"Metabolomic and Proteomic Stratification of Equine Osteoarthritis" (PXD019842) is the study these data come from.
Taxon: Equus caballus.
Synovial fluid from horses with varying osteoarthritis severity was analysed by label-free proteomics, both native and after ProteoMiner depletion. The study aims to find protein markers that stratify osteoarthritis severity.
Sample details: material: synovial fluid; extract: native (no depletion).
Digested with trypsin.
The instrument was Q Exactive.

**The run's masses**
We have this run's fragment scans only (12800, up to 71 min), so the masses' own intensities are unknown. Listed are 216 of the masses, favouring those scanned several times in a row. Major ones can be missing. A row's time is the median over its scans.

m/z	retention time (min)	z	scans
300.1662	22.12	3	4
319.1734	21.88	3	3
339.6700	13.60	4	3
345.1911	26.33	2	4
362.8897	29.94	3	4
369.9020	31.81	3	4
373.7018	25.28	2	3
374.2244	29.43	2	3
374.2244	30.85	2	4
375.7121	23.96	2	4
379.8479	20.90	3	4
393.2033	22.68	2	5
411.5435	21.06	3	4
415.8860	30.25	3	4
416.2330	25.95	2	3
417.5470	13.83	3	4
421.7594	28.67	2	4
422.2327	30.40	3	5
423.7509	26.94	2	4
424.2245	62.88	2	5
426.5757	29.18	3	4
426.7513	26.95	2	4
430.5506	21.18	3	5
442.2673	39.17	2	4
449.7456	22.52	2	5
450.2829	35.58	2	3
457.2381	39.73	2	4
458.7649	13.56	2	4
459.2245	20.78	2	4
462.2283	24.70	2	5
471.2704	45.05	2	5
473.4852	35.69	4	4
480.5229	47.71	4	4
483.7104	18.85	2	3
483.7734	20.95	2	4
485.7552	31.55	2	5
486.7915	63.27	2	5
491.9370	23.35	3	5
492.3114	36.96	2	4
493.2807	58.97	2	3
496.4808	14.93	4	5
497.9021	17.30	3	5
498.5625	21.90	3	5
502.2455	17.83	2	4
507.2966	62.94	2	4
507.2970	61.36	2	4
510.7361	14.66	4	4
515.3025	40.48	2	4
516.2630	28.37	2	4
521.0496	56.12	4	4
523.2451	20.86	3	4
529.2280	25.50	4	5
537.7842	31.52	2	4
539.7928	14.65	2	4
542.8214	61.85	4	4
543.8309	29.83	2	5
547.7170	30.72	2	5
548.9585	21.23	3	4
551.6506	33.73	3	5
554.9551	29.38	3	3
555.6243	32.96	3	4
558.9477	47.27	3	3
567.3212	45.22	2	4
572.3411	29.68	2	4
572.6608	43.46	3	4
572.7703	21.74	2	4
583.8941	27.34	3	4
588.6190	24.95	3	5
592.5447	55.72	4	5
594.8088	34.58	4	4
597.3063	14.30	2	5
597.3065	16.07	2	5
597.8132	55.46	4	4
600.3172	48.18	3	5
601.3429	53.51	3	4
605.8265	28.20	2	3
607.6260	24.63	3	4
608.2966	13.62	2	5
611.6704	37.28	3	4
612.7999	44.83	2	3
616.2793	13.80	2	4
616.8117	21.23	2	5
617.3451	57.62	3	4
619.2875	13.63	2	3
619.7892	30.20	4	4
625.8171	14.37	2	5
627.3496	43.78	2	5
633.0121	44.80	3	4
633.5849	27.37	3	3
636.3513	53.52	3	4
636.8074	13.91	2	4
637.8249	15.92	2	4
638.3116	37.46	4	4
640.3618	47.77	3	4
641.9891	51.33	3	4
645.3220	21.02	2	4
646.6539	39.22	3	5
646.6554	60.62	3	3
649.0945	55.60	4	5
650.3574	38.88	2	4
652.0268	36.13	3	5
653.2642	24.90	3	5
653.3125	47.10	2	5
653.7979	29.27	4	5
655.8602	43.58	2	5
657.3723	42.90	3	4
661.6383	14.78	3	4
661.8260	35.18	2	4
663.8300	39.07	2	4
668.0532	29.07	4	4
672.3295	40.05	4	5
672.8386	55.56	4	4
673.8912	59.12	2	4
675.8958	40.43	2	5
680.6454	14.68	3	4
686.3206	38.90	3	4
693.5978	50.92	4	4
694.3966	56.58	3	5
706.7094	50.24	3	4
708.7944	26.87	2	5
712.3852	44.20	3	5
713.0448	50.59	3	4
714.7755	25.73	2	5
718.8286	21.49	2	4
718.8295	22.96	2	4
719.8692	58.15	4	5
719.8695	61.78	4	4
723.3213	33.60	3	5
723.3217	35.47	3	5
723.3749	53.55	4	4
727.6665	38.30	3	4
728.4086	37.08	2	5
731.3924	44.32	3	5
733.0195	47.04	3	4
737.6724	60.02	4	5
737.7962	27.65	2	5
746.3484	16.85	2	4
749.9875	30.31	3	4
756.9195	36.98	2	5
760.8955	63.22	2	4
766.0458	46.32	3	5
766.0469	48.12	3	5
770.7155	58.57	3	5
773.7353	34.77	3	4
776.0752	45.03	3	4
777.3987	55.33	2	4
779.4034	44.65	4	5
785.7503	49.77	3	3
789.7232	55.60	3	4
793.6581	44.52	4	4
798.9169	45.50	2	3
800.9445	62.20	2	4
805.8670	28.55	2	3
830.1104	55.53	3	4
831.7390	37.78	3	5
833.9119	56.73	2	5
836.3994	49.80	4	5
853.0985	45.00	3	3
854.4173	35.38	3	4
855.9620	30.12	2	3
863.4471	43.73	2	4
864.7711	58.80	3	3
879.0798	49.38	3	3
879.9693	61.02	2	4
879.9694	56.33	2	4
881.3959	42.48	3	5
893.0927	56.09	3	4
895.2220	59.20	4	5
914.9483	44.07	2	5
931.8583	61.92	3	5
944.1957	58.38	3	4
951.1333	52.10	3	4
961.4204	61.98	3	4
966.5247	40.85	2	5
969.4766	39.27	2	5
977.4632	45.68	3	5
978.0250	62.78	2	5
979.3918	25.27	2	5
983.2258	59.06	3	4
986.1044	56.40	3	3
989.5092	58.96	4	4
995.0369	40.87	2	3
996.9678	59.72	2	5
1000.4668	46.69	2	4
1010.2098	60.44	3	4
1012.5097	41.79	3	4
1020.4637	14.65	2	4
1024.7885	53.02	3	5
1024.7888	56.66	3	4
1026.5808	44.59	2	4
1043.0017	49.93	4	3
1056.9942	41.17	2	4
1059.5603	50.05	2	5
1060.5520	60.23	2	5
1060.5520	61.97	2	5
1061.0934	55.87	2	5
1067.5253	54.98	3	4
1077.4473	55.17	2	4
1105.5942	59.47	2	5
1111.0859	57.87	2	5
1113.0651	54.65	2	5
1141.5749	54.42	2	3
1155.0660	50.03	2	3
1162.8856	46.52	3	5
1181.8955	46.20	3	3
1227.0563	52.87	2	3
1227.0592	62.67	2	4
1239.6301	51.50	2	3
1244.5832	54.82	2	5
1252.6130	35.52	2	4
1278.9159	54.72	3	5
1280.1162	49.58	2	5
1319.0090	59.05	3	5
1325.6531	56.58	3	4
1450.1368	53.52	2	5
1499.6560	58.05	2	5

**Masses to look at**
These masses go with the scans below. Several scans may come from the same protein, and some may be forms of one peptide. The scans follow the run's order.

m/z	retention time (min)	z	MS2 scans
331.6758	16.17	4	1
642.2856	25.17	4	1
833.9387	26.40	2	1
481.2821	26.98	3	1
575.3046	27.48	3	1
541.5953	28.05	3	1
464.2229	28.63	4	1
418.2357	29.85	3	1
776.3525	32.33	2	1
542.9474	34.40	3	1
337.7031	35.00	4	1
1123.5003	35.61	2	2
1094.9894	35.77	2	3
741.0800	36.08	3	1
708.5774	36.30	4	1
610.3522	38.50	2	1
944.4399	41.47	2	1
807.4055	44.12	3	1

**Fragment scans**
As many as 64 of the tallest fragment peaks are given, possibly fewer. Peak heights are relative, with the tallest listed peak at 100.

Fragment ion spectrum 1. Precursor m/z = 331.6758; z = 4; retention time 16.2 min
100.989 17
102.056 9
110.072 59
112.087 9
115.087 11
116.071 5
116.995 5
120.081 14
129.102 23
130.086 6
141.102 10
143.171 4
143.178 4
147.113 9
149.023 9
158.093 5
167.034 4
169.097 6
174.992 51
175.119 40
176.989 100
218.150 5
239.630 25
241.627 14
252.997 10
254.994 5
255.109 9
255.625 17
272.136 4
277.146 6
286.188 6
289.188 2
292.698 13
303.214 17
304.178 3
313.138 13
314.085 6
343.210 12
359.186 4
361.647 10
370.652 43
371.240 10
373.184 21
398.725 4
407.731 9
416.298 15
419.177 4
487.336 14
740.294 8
Candidate: RTDHDDPALKR [98%]
Fragment matches:
imm H: 110.072
imm R-NH3: 112.087
internal-PA-CO: 141.102
y1-NH3: 158.093
internal-PA: 169.097
y1: 175.119
b4++: 255.625
y2-NH3: 286.188
y5++: 292.698
y2: 303.214
b5++: 313.138
b6-H2O++: 361.647
b6++: 370.652
b3: 373.184
y3: 416.298
b7++: 419.177
y4: 487.336
b6: 740.294

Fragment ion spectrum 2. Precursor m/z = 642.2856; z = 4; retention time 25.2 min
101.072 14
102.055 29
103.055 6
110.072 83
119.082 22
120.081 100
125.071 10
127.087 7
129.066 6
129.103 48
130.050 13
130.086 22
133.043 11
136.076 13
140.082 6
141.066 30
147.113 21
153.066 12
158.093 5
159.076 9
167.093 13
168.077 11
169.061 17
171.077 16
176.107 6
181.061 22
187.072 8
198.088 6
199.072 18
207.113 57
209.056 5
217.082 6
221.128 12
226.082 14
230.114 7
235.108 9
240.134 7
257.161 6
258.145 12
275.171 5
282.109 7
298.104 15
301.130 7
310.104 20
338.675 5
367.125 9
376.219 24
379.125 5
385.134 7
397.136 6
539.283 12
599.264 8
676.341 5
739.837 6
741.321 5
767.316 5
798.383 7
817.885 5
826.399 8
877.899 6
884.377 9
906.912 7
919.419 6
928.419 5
Candidate: QQGTTFTC[Carbamidomethyl]GVMHEAVENHYTQK [90%]
Fragment matches:
a1: 101.072
imm E: 102.055
imm H: 110.072
imm F: 120.081
y1-H2O: 129.103
y1-NH3: 130.086
imm C(cam): 133.043
imm Y: 136.076
y1: 147.113
y2-H2O: 257.161
y2-NH3: 258.145
y2: 275.171
y5++: 338.675
y3: 376.219
y4: 539.283
y5: 676.341
y7: 919.419

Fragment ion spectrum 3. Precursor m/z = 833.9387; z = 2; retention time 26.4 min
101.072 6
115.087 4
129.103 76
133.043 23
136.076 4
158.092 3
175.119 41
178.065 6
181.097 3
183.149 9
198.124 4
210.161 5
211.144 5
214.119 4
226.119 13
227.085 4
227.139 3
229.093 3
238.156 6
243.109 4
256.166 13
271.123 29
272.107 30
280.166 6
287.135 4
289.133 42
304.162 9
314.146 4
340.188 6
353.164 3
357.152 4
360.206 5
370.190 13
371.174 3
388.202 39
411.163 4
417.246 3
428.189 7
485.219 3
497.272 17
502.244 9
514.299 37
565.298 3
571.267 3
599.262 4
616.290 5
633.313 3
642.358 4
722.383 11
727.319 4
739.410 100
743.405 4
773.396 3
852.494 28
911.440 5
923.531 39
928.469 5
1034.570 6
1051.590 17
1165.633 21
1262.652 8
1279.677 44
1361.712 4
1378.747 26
Candidate: C[Carbamidomethyl]KVNNQALPQPIER [99%]
Fragment matches:
imm Q: 101.072
a1: 133.043
y1-NH3: 158.092
y1: 175.119
internal-LP-CO: 183.149
internal-PQ-CO: 198.124
internal-LP: 211.144
internal-VN: 214.119
internal-PQ: 226.119
internal-NN: 229.093
internal-NQ: 243.109
b2-H2O: 271.123
b2-NH3: 272.107
y2-NH3: 287.135
b2: 289.133
y2: 304.162
internal-NQA: 314.146
internal-PIE: 340.188
internal-NNQ: 357.152
a3: 360.206
b3-H2O: 370.190
b3-NH3: 371.174
b3: 388.202
y3: 417.246
internal-NNQA: 428.189
b4-NH3: 485.219
y4-NH3: 497.272
b4: 502.244
y4: 514.299
internal-PQPIE: 565.298
b5-NH3: 599.262
b5: 616.290
y5: 642.358
y6-NH3: 722.383
b6-NH3: 727.319
y6: 739.410
y7: 852.494
b8-NH3: 911.440
y8: 923.531
b8: 928.469
y9-NH3: 1034.570
y9: 1051.590
y10: 1165.633
y11-NH3: 1262.652
y11: 1279.677
y12-NH3: 1361.712
y12: 1378.747

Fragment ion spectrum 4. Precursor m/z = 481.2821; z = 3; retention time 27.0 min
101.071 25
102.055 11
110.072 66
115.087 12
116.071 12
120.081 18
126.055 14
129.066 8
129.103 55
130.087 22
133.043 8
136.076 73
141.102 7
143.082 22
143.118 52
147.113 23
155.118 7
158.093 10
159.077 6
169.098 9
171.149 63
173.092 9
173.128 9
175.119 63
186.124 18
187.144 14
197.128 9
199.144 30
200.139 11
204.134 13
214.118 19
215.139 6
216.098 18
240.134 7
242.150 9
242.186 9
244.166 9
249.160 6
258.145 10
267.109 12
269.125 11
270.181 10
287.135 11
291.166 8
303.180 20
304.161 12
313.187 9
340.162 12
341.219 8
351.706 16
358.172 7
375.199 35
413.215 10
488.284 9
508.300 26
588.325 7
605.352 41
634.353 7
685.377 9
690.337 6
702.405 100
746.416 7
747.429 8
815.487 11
Candidate: AVAVRQDQVNTLK [75%]
Fragment matches:
y1-NH3: 130.087
a2: 143.118
y1: 147.113
b3: 242.150
b5++: 249.160
b6++: 313.187
b4: 341.219
y6++: 351.706
y6-NH3: 685.377
y6: 702.405

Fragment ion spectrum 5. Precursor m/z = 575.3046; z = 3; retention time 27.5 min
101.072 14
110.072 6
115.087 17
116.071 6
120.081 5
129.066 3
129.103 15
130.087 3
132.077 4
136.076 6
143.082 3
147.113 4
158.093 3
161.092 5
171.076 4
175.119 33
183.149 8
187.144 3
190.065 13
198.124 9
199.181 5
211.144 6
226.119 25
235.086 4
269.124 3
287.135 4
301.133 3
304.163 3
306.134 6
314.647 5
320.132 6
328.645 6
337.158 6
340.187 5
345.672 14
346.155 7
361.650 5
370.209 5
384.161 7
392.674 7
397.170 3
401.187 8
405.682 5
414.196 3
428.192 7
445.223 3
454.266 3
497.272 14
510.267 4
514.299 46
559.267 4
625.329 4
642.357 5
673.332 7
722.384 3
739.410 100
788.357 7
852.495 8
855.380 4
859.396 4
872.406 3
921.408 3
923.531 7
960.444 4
Compared with scan 3, the neutral mass is about 57.03 Da heavier. Shared peaks include scan 3's y1, y2, y4, y5, y6, y7 and y8. Shifted by that mass: scan 3's b2 to 346.155, b3 to 445.223, b4 to 559.267.
Candidate: [Carbamidomethyl]-C[Carbamidomethyl]KVNNQALPQPIER [65%] / C[Carbamidomethyl]K[Carbamidomethyl]VNNQALPQPIER [10%]
Fragment matches under the best match:
imm Q: 101.072
y1-NH3: 158.093
y1: 175.119
internal-LP-CO: 183.149
a1: 190.065
internal-PQ-CO: 198.124
internal-LP: 211.144
internal-PQ: 226.119
y2-NH3: 287.135
y2: 304.163
b5-NH3++: 328.645
b5++: 337.158
internal-PIE: 340.187
b2: 346.155
y6++: 370.209
b6-NH3++: 392.674
b6++: 401.187
b3-NH3: 428.192
b3: 445.223
y4-NH3: 497.272
y4: 514.299
b4: 559.267
y5-NH3: 625.329
y5: 642.357
y6-NH3: 722.384
y6: 739.410
y7: 852.495
b7-NH3: 855.380
b7: 872.406
y8: 923.531

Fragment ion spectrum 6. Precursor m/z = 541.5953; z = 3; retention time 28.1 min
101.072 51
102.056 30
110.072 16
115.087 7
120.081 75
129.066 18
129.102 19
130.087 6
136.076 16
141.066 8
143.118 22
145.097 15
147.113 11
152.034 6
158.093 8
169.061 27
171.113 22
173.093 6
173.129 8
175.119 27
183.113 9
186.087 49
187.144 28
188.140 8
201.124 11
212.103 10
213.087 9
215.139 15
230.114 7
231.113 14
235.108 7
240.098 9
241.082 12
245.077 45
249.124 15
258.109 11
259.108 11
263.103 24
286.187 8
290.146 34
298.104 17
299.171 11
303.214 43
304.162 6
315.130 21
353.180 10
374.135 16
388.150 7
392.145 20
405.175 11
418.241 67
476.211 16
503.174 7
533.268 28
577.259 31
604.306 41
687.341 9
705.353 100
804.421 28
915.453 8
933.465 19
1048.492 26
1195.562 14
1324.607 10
Candidate: LGQEFDEVTADDRK [99%]
Fragment matches:
imm Q: 101.072
imm E: 102.056
imm F: 120.081
y1-H2O: 129.102
y1-NH3: 130.087
a2: 143.118
internal-TA-CO: 145.097
y1: 147.113
internal-GQ-CO: 158.093
b2: 171.113
internal-TA: 173.093
internal-VT-CO: 173.129
internal-VT-H2O: 183.113
internal-GQ: 186.087
internal-VT: 201.124
internal-QE-CO: 230.114
internal-FD-CO: 235.108
internal-QE-H2O: 240.098
internal-DE: 245.077
internal-QE: 258.109
internal-FD: 263.103
y2-NH3: 286.187
b3: 299.171
y2: 303.214
internal-GQE: 315.130
y6++: 353.180
internal-EFD-H2O: 374.135
internal-EFD: 392.145
internal-QEF: 405.175
y3: 418.241
y4: 533.268
y5: 604.306
y6-H2O: 687.341
y6: 705.353
y7: 804.421
y8-H2O: 915.453
y8: 933.465
y9: 1048.492
y10: 1195.562
y11: 1324.607

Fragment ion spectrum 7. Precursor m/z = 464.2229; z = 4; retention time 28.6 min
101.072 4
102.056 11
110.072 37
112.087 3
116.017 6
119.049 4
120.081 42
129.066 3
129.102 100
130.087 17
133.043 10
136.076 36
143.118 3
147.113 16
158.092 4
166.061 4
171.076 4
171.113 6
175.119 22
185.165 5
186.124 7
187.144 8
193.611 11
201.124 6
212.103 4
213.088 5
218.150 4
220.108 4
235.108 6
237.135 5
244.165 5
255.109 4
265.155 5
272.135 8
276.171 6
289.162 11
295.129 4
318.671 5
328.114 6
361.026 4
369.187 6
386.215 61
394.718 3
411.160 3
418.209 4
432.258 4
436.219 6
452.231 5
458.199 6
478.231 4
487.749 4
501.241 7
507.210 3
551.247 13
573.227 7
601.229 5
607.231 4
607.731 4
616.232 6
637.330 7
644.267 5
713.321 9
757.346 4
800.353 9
Candidate: SGKYDLDFKSPDDPNR [99%]
Fragment matches:
imm R-NH3: 112.087
imm F: 120.081
imm Y: 136.076
y1-NH3: 158.092
y1: 175.119
y3++: 193.611
y2-NH3: 272.135
y2: 289.162
internal-PDD: 328.114
y3-NH3: 369.187
y3: 386.215
b4-H2O: 418.209
b4: 436.219
internal-DFKS: 478.231
y4: 501.241
internal-YDLD: 507.210
b5: 551.247
y6: 713.321
y7: 800.353

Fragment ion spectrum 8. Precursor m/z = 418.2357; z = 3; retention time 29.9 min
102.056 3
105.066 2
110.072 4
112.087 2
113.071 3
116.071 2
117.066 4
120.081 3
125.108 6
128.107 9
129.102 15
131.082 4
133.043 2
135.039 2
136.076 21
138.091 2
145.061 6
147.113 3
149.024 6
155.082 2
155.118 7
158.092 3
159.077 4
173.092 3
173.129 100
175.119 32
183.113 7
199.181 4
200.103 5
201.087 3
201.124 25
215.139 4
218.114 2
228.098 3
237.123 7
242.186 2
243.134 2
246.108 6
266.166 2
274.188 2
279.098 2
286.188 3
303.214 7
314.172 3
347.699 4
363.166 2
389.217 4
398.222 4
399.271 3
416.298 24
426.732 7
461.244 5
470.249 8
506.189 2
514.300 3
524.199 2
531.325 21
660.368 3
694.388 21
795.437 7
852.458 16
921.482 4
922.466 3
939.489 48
Candidate: no peptide assigned

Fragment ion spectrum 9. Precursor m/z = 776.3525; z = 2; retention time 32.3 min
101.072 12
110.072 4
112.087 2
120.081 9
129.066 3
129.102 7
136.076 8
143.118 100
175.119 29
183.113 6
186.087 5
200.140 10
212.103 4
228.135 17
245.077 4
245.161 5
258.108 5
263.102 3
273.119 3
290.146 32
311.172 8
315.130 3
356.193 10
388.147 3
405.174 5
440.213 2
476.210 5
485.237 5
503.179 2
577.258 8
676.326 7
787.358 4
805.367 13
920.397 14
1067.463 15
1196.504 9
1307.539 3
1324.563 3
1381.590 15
Candidate: [Carbamidomethyl]-LGQEFDEVTADDR [85%]
Fragment matches:
imm Q: 101.072
imm R-NH3: 112.087
imm F: 120.081
a1: 143.118
y1: 175.119
internal-GQ: 186.087
a2: 200.140
b2: 228.135
internal-DE: 245.077
internal-QE: 258.108
internal-FD: 263.102
y2-NH3: 273.119
y2: 290.146
internal-GQE: 315.130
b3: 356.193
y3-NH3: 388.147
y3: 405.174
y4: 476.210
b4: 485.237
y5: 577.258
y6: 676.326
y7-H2O: 787.358
y7: 805.367
y8: 920.397
y9: 1067.463
y10: 1196.504
y11-NH3: 1307.539
y11: 1324.563
y12: 1381.590

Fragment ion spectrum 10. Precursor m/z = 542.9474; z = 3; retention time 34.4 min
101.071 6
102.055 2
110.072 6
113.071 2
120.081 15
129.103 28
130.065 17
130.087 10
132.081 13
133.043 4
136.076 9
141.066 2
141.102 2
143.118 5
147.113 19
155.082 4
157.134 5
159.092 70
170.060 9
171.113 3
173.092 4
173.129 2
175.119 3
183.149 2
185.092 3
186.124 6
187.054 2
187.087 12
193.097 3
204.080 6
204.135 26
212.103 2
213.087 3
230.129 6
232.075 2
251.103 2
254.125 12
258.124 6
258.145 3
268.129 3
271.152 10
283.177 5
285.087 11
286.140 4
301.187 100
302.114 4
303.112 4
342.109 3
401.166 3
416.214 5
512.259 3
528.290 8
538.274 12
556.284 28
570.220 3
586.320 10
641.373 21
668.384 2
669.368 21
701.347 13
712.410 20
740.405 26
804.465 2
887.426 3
Candidate: NRPTSIAWDGLDPGK [99%]
Fragment matches:
y1-H2O: 129.103
y1-NH3: 130.087
internal-GL-CO: 143.118
y1: 147.113
internal-PG: 155.082
imm W: 159.092
internal-GL: 171.113
internal-DP-CO: 185.092
y2-H2O: 186.124
y2: 204.135
internal-DP: 213.087
internal-AW-CO: 230.129
b2-NH3: 254.125
internal-AW: 258.124
internal-PTS-H2O: 268.129
b2: 271.152
y3-H2O: 283.177
internal-PTS: 286.140
y3: 301.187
internal-WD: 302.114
internal-DGLD: 401.166
y4: 416.214
b9-H2O++: 512.259
a5: 528.290
b5-H2O: 538.274
b5: 556.284
y6: 586.320
a6: 641.373
b6: 669.368
y7: 701.347
a7: 712.410
b7: 740.405
y8: 887.426

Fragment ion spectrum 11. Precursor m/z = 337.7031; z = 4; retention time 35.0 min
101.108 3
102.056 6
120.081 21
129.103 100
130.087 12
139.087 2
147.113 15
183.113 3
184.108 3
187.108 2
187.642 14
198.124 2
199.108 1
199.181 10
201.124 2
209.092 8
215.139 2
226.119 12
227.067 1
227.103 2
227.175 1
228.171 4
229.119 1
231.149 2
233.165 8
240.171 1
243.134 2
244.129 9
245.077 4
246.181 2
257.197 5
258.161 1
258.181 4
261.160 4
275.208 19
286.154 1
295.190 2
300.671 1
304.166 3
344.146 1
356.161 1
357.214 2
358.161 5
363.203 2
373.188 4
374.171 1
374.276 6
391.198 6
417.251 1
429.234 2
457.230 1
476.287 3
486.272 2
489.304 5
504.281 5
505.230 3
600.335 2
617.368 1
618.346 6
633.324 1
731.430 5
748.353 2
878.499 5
Candidate: LLDKFLEDVKK [99%]
Fragment matches:
imm K: 101.108
imm E: 102.056
imm F: 120.081
y1-H2O: 129.103
y1-NH3: 130.087
y1: 147.113
y3++: 187.642
a2: 199.181
b2: 227.175
y2-H2O: 257.197
y2-NH3: 258.181
y2: 275.208
b5-NH3++: 300.671
internal-EDV: 344.146
b6-NH3++: 357.214
internal-LED: 358.161
y3: 374.276
internal-DKF: 391.198
internal-LEDV: 457.230
y4: 489.304
internal-LDKF: 504.281
internal-FLED: 505.230
b5-NH3: 600.335
b5: 617.368
y5: 618.346
y6: 731.430
y7: 878.499

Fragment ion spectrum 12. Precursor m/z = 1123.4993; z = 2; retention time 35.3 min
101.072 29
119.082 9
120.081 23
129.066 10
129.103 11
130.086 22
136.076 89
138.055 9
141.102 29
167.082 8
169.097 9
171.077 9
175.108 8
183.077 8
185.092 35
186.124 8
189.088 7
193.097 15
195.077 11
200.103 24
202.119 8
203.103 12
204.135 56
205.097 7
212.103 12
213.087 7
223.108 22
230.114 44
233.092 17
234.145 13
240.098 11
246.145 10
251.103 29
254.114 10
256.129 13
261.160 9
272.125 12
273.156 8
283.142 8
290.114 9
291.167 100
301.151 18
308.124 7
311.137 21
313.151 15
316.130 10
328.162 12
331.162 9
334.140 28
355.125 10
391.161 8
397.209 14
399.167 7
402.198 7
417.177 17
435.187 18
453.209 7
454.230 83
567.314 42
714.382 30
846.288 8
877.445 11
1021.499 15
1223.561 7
Candidate: unidentified

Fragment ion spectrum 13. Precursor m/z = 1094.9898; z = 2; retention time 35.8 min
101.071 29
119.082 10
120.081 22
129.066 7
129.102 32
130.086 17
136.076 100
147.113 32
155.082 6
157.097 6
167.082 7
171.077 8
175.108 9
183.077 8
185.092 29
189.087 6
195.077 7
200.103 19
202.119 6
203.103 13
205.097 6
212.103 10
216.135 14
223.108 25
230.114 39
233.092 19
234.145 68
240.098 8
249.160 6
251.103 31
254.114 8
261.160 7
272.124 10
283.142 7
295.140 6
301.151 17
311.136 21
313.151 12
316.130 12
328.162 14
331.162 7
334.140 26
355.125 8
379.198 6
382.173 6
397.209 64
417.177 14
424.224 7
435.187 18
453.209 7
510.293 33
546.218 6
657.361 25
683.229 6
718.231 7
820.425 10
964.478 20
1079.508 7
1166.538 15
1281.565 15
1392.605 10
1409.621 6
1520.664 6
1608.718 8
Candidate: YSTTQAQQDSDGSYFLYSK [99%]
Fragment matches:
imm Q: 101.071
imm F: 120.081
y1-H2O: 129.102
y1-NH3: 130.086
imm Y: 136.076
y1: 147.113
internal-ST-H2O: 171.077
internal-TT-CO: 175.108
internal-TT-H2O: 185.092
internal-ST: 189.087
internal-QA: 200.103
internal-TQ-CO: 202.119
internal-TT: 203.103
internal-TQ-H2O: 212.103
y2-H2O: 216.135
a2: 223.108
internal-TQ: 230.114
b2-H2O: 233.092
y2: 234.145
b2: 251.103
internal-FL: 261.160
internal-TQA-H2O: 283.142
internal-TQA: 301.151
internal-TTQ-H2O: 313.151
internal-QAQ: 328.162
internal-TTQ: 331.162
b3-H2O: 334.140
y3-H2O: 379.198
y3: 397.209
internal-YFL: 424.224
b4-H2O: 435.187
y4: 510.293
y5: 657.361
y6: 820.425
y8: 964.478
y9: 1079.508
y10: 1166.538
y11: 1281.565
y12-NH3: 1392.605
y12: 1409.621
y13-NH3: 1520.664
y14: 1608.718

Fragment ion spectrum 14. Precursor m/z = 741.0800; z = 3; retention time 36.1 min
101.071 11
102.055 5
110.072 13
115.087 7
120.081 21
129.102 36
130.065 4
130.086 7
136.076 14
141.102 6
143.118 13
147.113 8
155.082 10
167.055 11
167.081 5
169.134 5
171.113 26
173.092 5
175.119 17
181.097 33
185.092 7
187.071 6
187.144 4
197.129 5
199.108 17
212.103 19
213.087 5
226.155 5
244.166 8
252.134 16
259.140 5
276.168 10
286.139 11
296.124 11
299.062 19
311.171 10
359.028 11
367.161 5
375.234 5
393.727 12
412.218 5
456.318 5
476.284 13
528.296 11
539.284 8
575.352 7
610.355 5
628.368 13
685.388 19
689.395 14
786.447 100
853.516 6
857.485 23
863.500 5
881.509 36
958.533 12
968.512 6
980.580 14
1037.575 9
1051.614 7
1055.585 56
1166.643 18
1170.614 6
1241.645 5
Candidate: KTLLGDGPVVADPTAPNVTVTR [99%]
Fragment matches:
internal-LG-CO: 143.118
internal-GP: 155.082
internal-PV-CO: 169.134
internal-LG: 171.113
internal-TA: 173.092
y1: 175.119
internal-PT-H2O: 181.097
internal-DP-CO: 185.092
internal-AD: 187.071
internal-PV: 197.129
internal-PT: 199.108
internal-PN: 212.103
internal-DP: 213.087
y2-NH3: 259.140
y2: 276.168
internal-LGD: 286.139
internal-PNV: 311.171
y3: 375.234
y7++: 393.727
internal-PNVT: 412.218
b4: 456.318
y4: 476.284
y10++: 528.296
y5: 575.352
b6-H2O: 610.355
b6: 628.368
b7: 685.388
y6: 689.395
y7: 786.447
a9: 853.516
y8: 857.485
b9-H2O: 863.500
b9: 881.509
y9: 958.533
b10: 980.580
y10-H2O: 1037.575
b11: 1051.614
y10: 1055.585
b12: 1166.643
y11: 1170.614
y12: 1241.645

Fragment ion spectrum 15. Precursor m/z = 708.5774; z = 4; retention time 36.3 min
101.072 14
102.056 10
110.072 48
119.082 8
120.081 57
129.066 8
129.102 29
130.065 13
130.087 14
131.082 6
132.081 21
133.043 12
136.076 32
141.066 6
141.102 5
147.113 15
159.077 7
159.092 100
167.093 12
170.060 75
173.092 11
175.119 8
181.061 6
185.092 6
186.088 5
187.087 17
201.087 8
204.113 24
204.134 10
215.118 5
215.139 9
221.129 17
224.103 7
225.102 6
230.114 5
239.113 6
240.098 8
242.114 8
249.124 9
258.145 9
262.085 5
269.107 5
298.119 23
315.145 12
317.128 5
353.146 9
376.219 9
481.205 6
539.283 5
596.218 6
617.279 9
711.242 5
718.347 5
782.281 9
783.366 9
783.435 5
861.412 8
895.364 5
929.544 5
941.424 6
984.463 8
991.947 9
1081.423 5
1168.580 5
Candidate: WQQGTTFTC[Carbamidomethyl]GVMHEALHNH[Carbamidomethyl]YTQK [20%] / WQQGTTFTC[Carbamidomethyl]GVMHEALH[Carbamidomethyl]NHYTQK [20%]
Fragment matches under the best match:
imm Q: 101.072
imm E: 102.056
imm H: 110.072
imm F: 120.081
y1-H2O: 129.102
y1-NH3: 130.087
internal-GT-CO: 131.082
imm C(cam): 133.043
imm Y: 136.076
internal-GT-H2O: 141.066
y1: 147.113
internal-GT: 159.077
imm W: 159.092
internal-EA-CO: 173.092
internal-QG: 186.088
internal-EA: 201.087
internal-TF-CO: 221.129
internal-TQ: 230.114
internal-TF: 249.124
y2-NH3: 258.145
internal-TC[Carbamidomethyl]: 262.085
internal-MH: 269.107
b2-NH3: 298.119
b2: 315.145
internal-C[Carbamidomethyl]GV: 317.128
y3: 376.219
y4: 539.283
y12++: 783.366
y14++: 861.412
y15++: 941.424
y7: 984.463
y16++: 991.947
y9: 1168.580

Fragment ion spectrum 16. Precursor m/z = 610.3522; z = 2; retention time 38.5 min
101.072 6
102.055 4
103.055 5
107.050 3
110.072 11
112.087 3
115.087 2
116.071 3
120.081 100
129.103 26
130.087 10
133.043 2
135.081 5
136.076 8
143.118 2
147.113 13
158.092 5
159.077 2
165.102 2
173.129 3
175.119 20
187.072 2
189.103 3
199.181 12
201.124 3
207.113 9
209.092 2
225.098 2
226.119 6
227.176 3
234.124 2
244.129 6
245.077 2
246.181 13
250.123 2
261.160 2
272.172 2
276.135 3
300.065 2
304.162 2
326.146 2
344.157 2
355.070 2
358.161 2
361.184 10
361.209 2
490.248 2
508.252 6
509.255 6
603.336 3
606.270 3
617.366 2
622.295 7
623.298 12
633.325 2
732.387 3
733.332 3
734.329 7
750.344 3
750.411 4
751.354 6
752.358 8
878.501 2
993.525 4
Against scan 11, this peptide measures about 128.09 Da lighter. Recurring here: that scan's b2, b5 and y1. Shifted by that mass: that scan's y3 to 246.181 (y2 here), y4 to 361.209 (y3 here), y5 to 490.248 (y4 here), y6 to 603.336 (y5 here), y7 to 750.411 (y6 here).
Candidate: LLDKFLEDVK [99%]
Fragment matches:
imm E: 102.055
imm F: 120.081
y1-H2O: 129.103
y1-NH3: 130.087
y1: 147.113
a2: 199.181
b2: 227.176
internal-DK: 244.129
internal-ED: 245.077
y2: 246.181
internal-FL: 261.160
internal-LED: 358.161
y3: 361.209
y4: 490.248
y5: 603.336
b5: 617.366
y6-H2O: 732.387
y6: 750.411
y7: 878.501
y8: 993.525

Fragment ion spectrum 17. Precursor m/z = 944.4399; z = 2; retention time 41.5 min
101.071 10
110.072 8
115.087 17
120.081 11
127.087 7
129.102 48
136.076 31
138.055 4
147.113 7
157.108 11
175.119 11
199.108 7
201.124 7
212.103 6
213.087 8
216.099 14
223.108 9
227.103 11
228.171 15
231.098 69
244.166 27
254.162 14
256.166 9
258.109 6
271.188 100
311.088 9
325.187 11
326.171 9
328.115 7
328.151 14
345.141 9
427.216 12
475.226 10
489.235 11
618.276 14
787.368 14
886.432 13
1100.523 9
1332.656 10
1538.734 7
Candidate: TPEVTC[Carbamidomethyl]VVVDVSQENPD [99%]
Fragment matches:
imm Q: 101.071
b2: 199.108
y2-H2O: 213.087
y2: 231.098
internal-PEV: 326.171
y3-NH3: 328.115
b3: 328.151
y3: 345.141
b4: 427.216
b7: 787.368
b8: 886.432
b10: 1100.523

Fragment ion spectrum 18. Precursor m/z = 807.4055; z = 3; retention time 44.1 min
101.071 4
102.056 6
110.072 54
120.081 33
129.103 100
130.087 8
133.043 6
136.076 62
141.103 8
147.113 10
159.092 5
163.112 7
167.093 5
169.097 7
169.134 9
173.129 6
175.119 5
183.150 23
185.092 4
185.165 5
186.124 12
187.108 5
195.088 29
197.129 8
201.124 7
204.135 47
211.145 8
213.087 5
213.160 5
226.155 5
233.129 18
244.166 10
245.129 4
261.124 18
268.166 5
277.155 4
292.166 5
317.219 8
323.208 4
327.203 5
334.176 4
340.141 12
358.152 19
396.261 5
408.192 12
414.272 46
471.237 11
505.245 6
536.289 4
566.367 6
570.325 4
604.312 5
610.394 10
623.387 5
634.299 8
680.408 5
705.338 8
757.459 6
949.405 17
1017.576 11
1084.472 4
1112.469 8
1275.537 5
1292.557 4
Candidate: not identified

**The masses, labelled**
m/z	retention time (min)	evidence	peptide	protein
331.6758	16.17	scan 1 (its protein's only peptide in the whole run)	RTDHDDPALKR	CILP2 (rests on one peptide)
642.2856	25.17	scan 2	QQGTTFTC[Carbamidomethyl]GVMHEAVENHYTQK	IGHM
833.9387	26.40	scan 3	C[Carbamidomethyl]KVNNQALPQPIER	IGHM
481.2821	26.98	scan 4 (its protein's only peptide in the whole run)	AVAVRQDQVNTLK (uncertain)	SPTA1, if the peptide is right (rests on one peptide)
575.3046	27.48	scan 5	[Carbamidomethyl]-C[Carbamidomethyl]KVNNQALPQPIER (uncertain)	IGHM, if the peptide is right
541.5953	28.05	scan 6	LGQEFDEVTADDRK	FABP4
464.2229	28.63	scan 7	SGKYDLDFKSPDDPNR	ENO1
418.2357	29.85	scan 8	unlabelled	-
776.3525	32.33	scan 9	[Carbamidomethyl]-LGQEFDEVTADDR	FABP4
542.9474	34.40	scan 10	NRPTSIAWDGLDPGK	PEBP1
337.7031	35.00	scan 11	LLDKFLEDVKK	Alpha-1-antiproteinase 2 (P38029)
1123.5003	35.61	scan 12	unlabelled	-
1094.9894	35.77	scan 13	YSTTQAQQDSDGSYFLYSK	IGHM
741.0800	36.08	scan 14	KTLLGDGPVVADPTAPNVTVTR	ARHGDIB
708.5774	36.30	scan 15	WQQGTTFTC[Carbamidomethyl]GVMHEALHNH[Carbamidomethyl]YTQK (only a guess)	a variant or close relative of IGHM, if the peptide is right
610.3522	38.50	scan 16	LLDKFLEDVK	Alpha-1-antiproteinase 2 (P38029)
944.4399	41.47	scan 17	TPEVTC[Carbamidomethyl]VVVDVSQENPD	IGHM
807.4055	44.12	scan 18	unlabelled	-

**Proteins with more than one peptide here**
- Scans 2, 3, 13 and 17: 4 peptides of Immunoglobulin heavy constant mu (IGHM, A0A3Q2I9S7). These scans cover residues 172-188, 237-250, 309-327 and 336-357 of its 453 residues. Scans 5 and 15 may belong here too.
- Scans 6 and 9: 2 peptides of Fatty acid binding protein 4 (FABP4, A0A3Q2L425). These scans cover residues 67-80 of its 183 residues.
- Scans 11 and 16: 2 peptides of Alpha-1-antiproteinase 2 (P38029). These scans cover residues 153-163 of its 421 residues.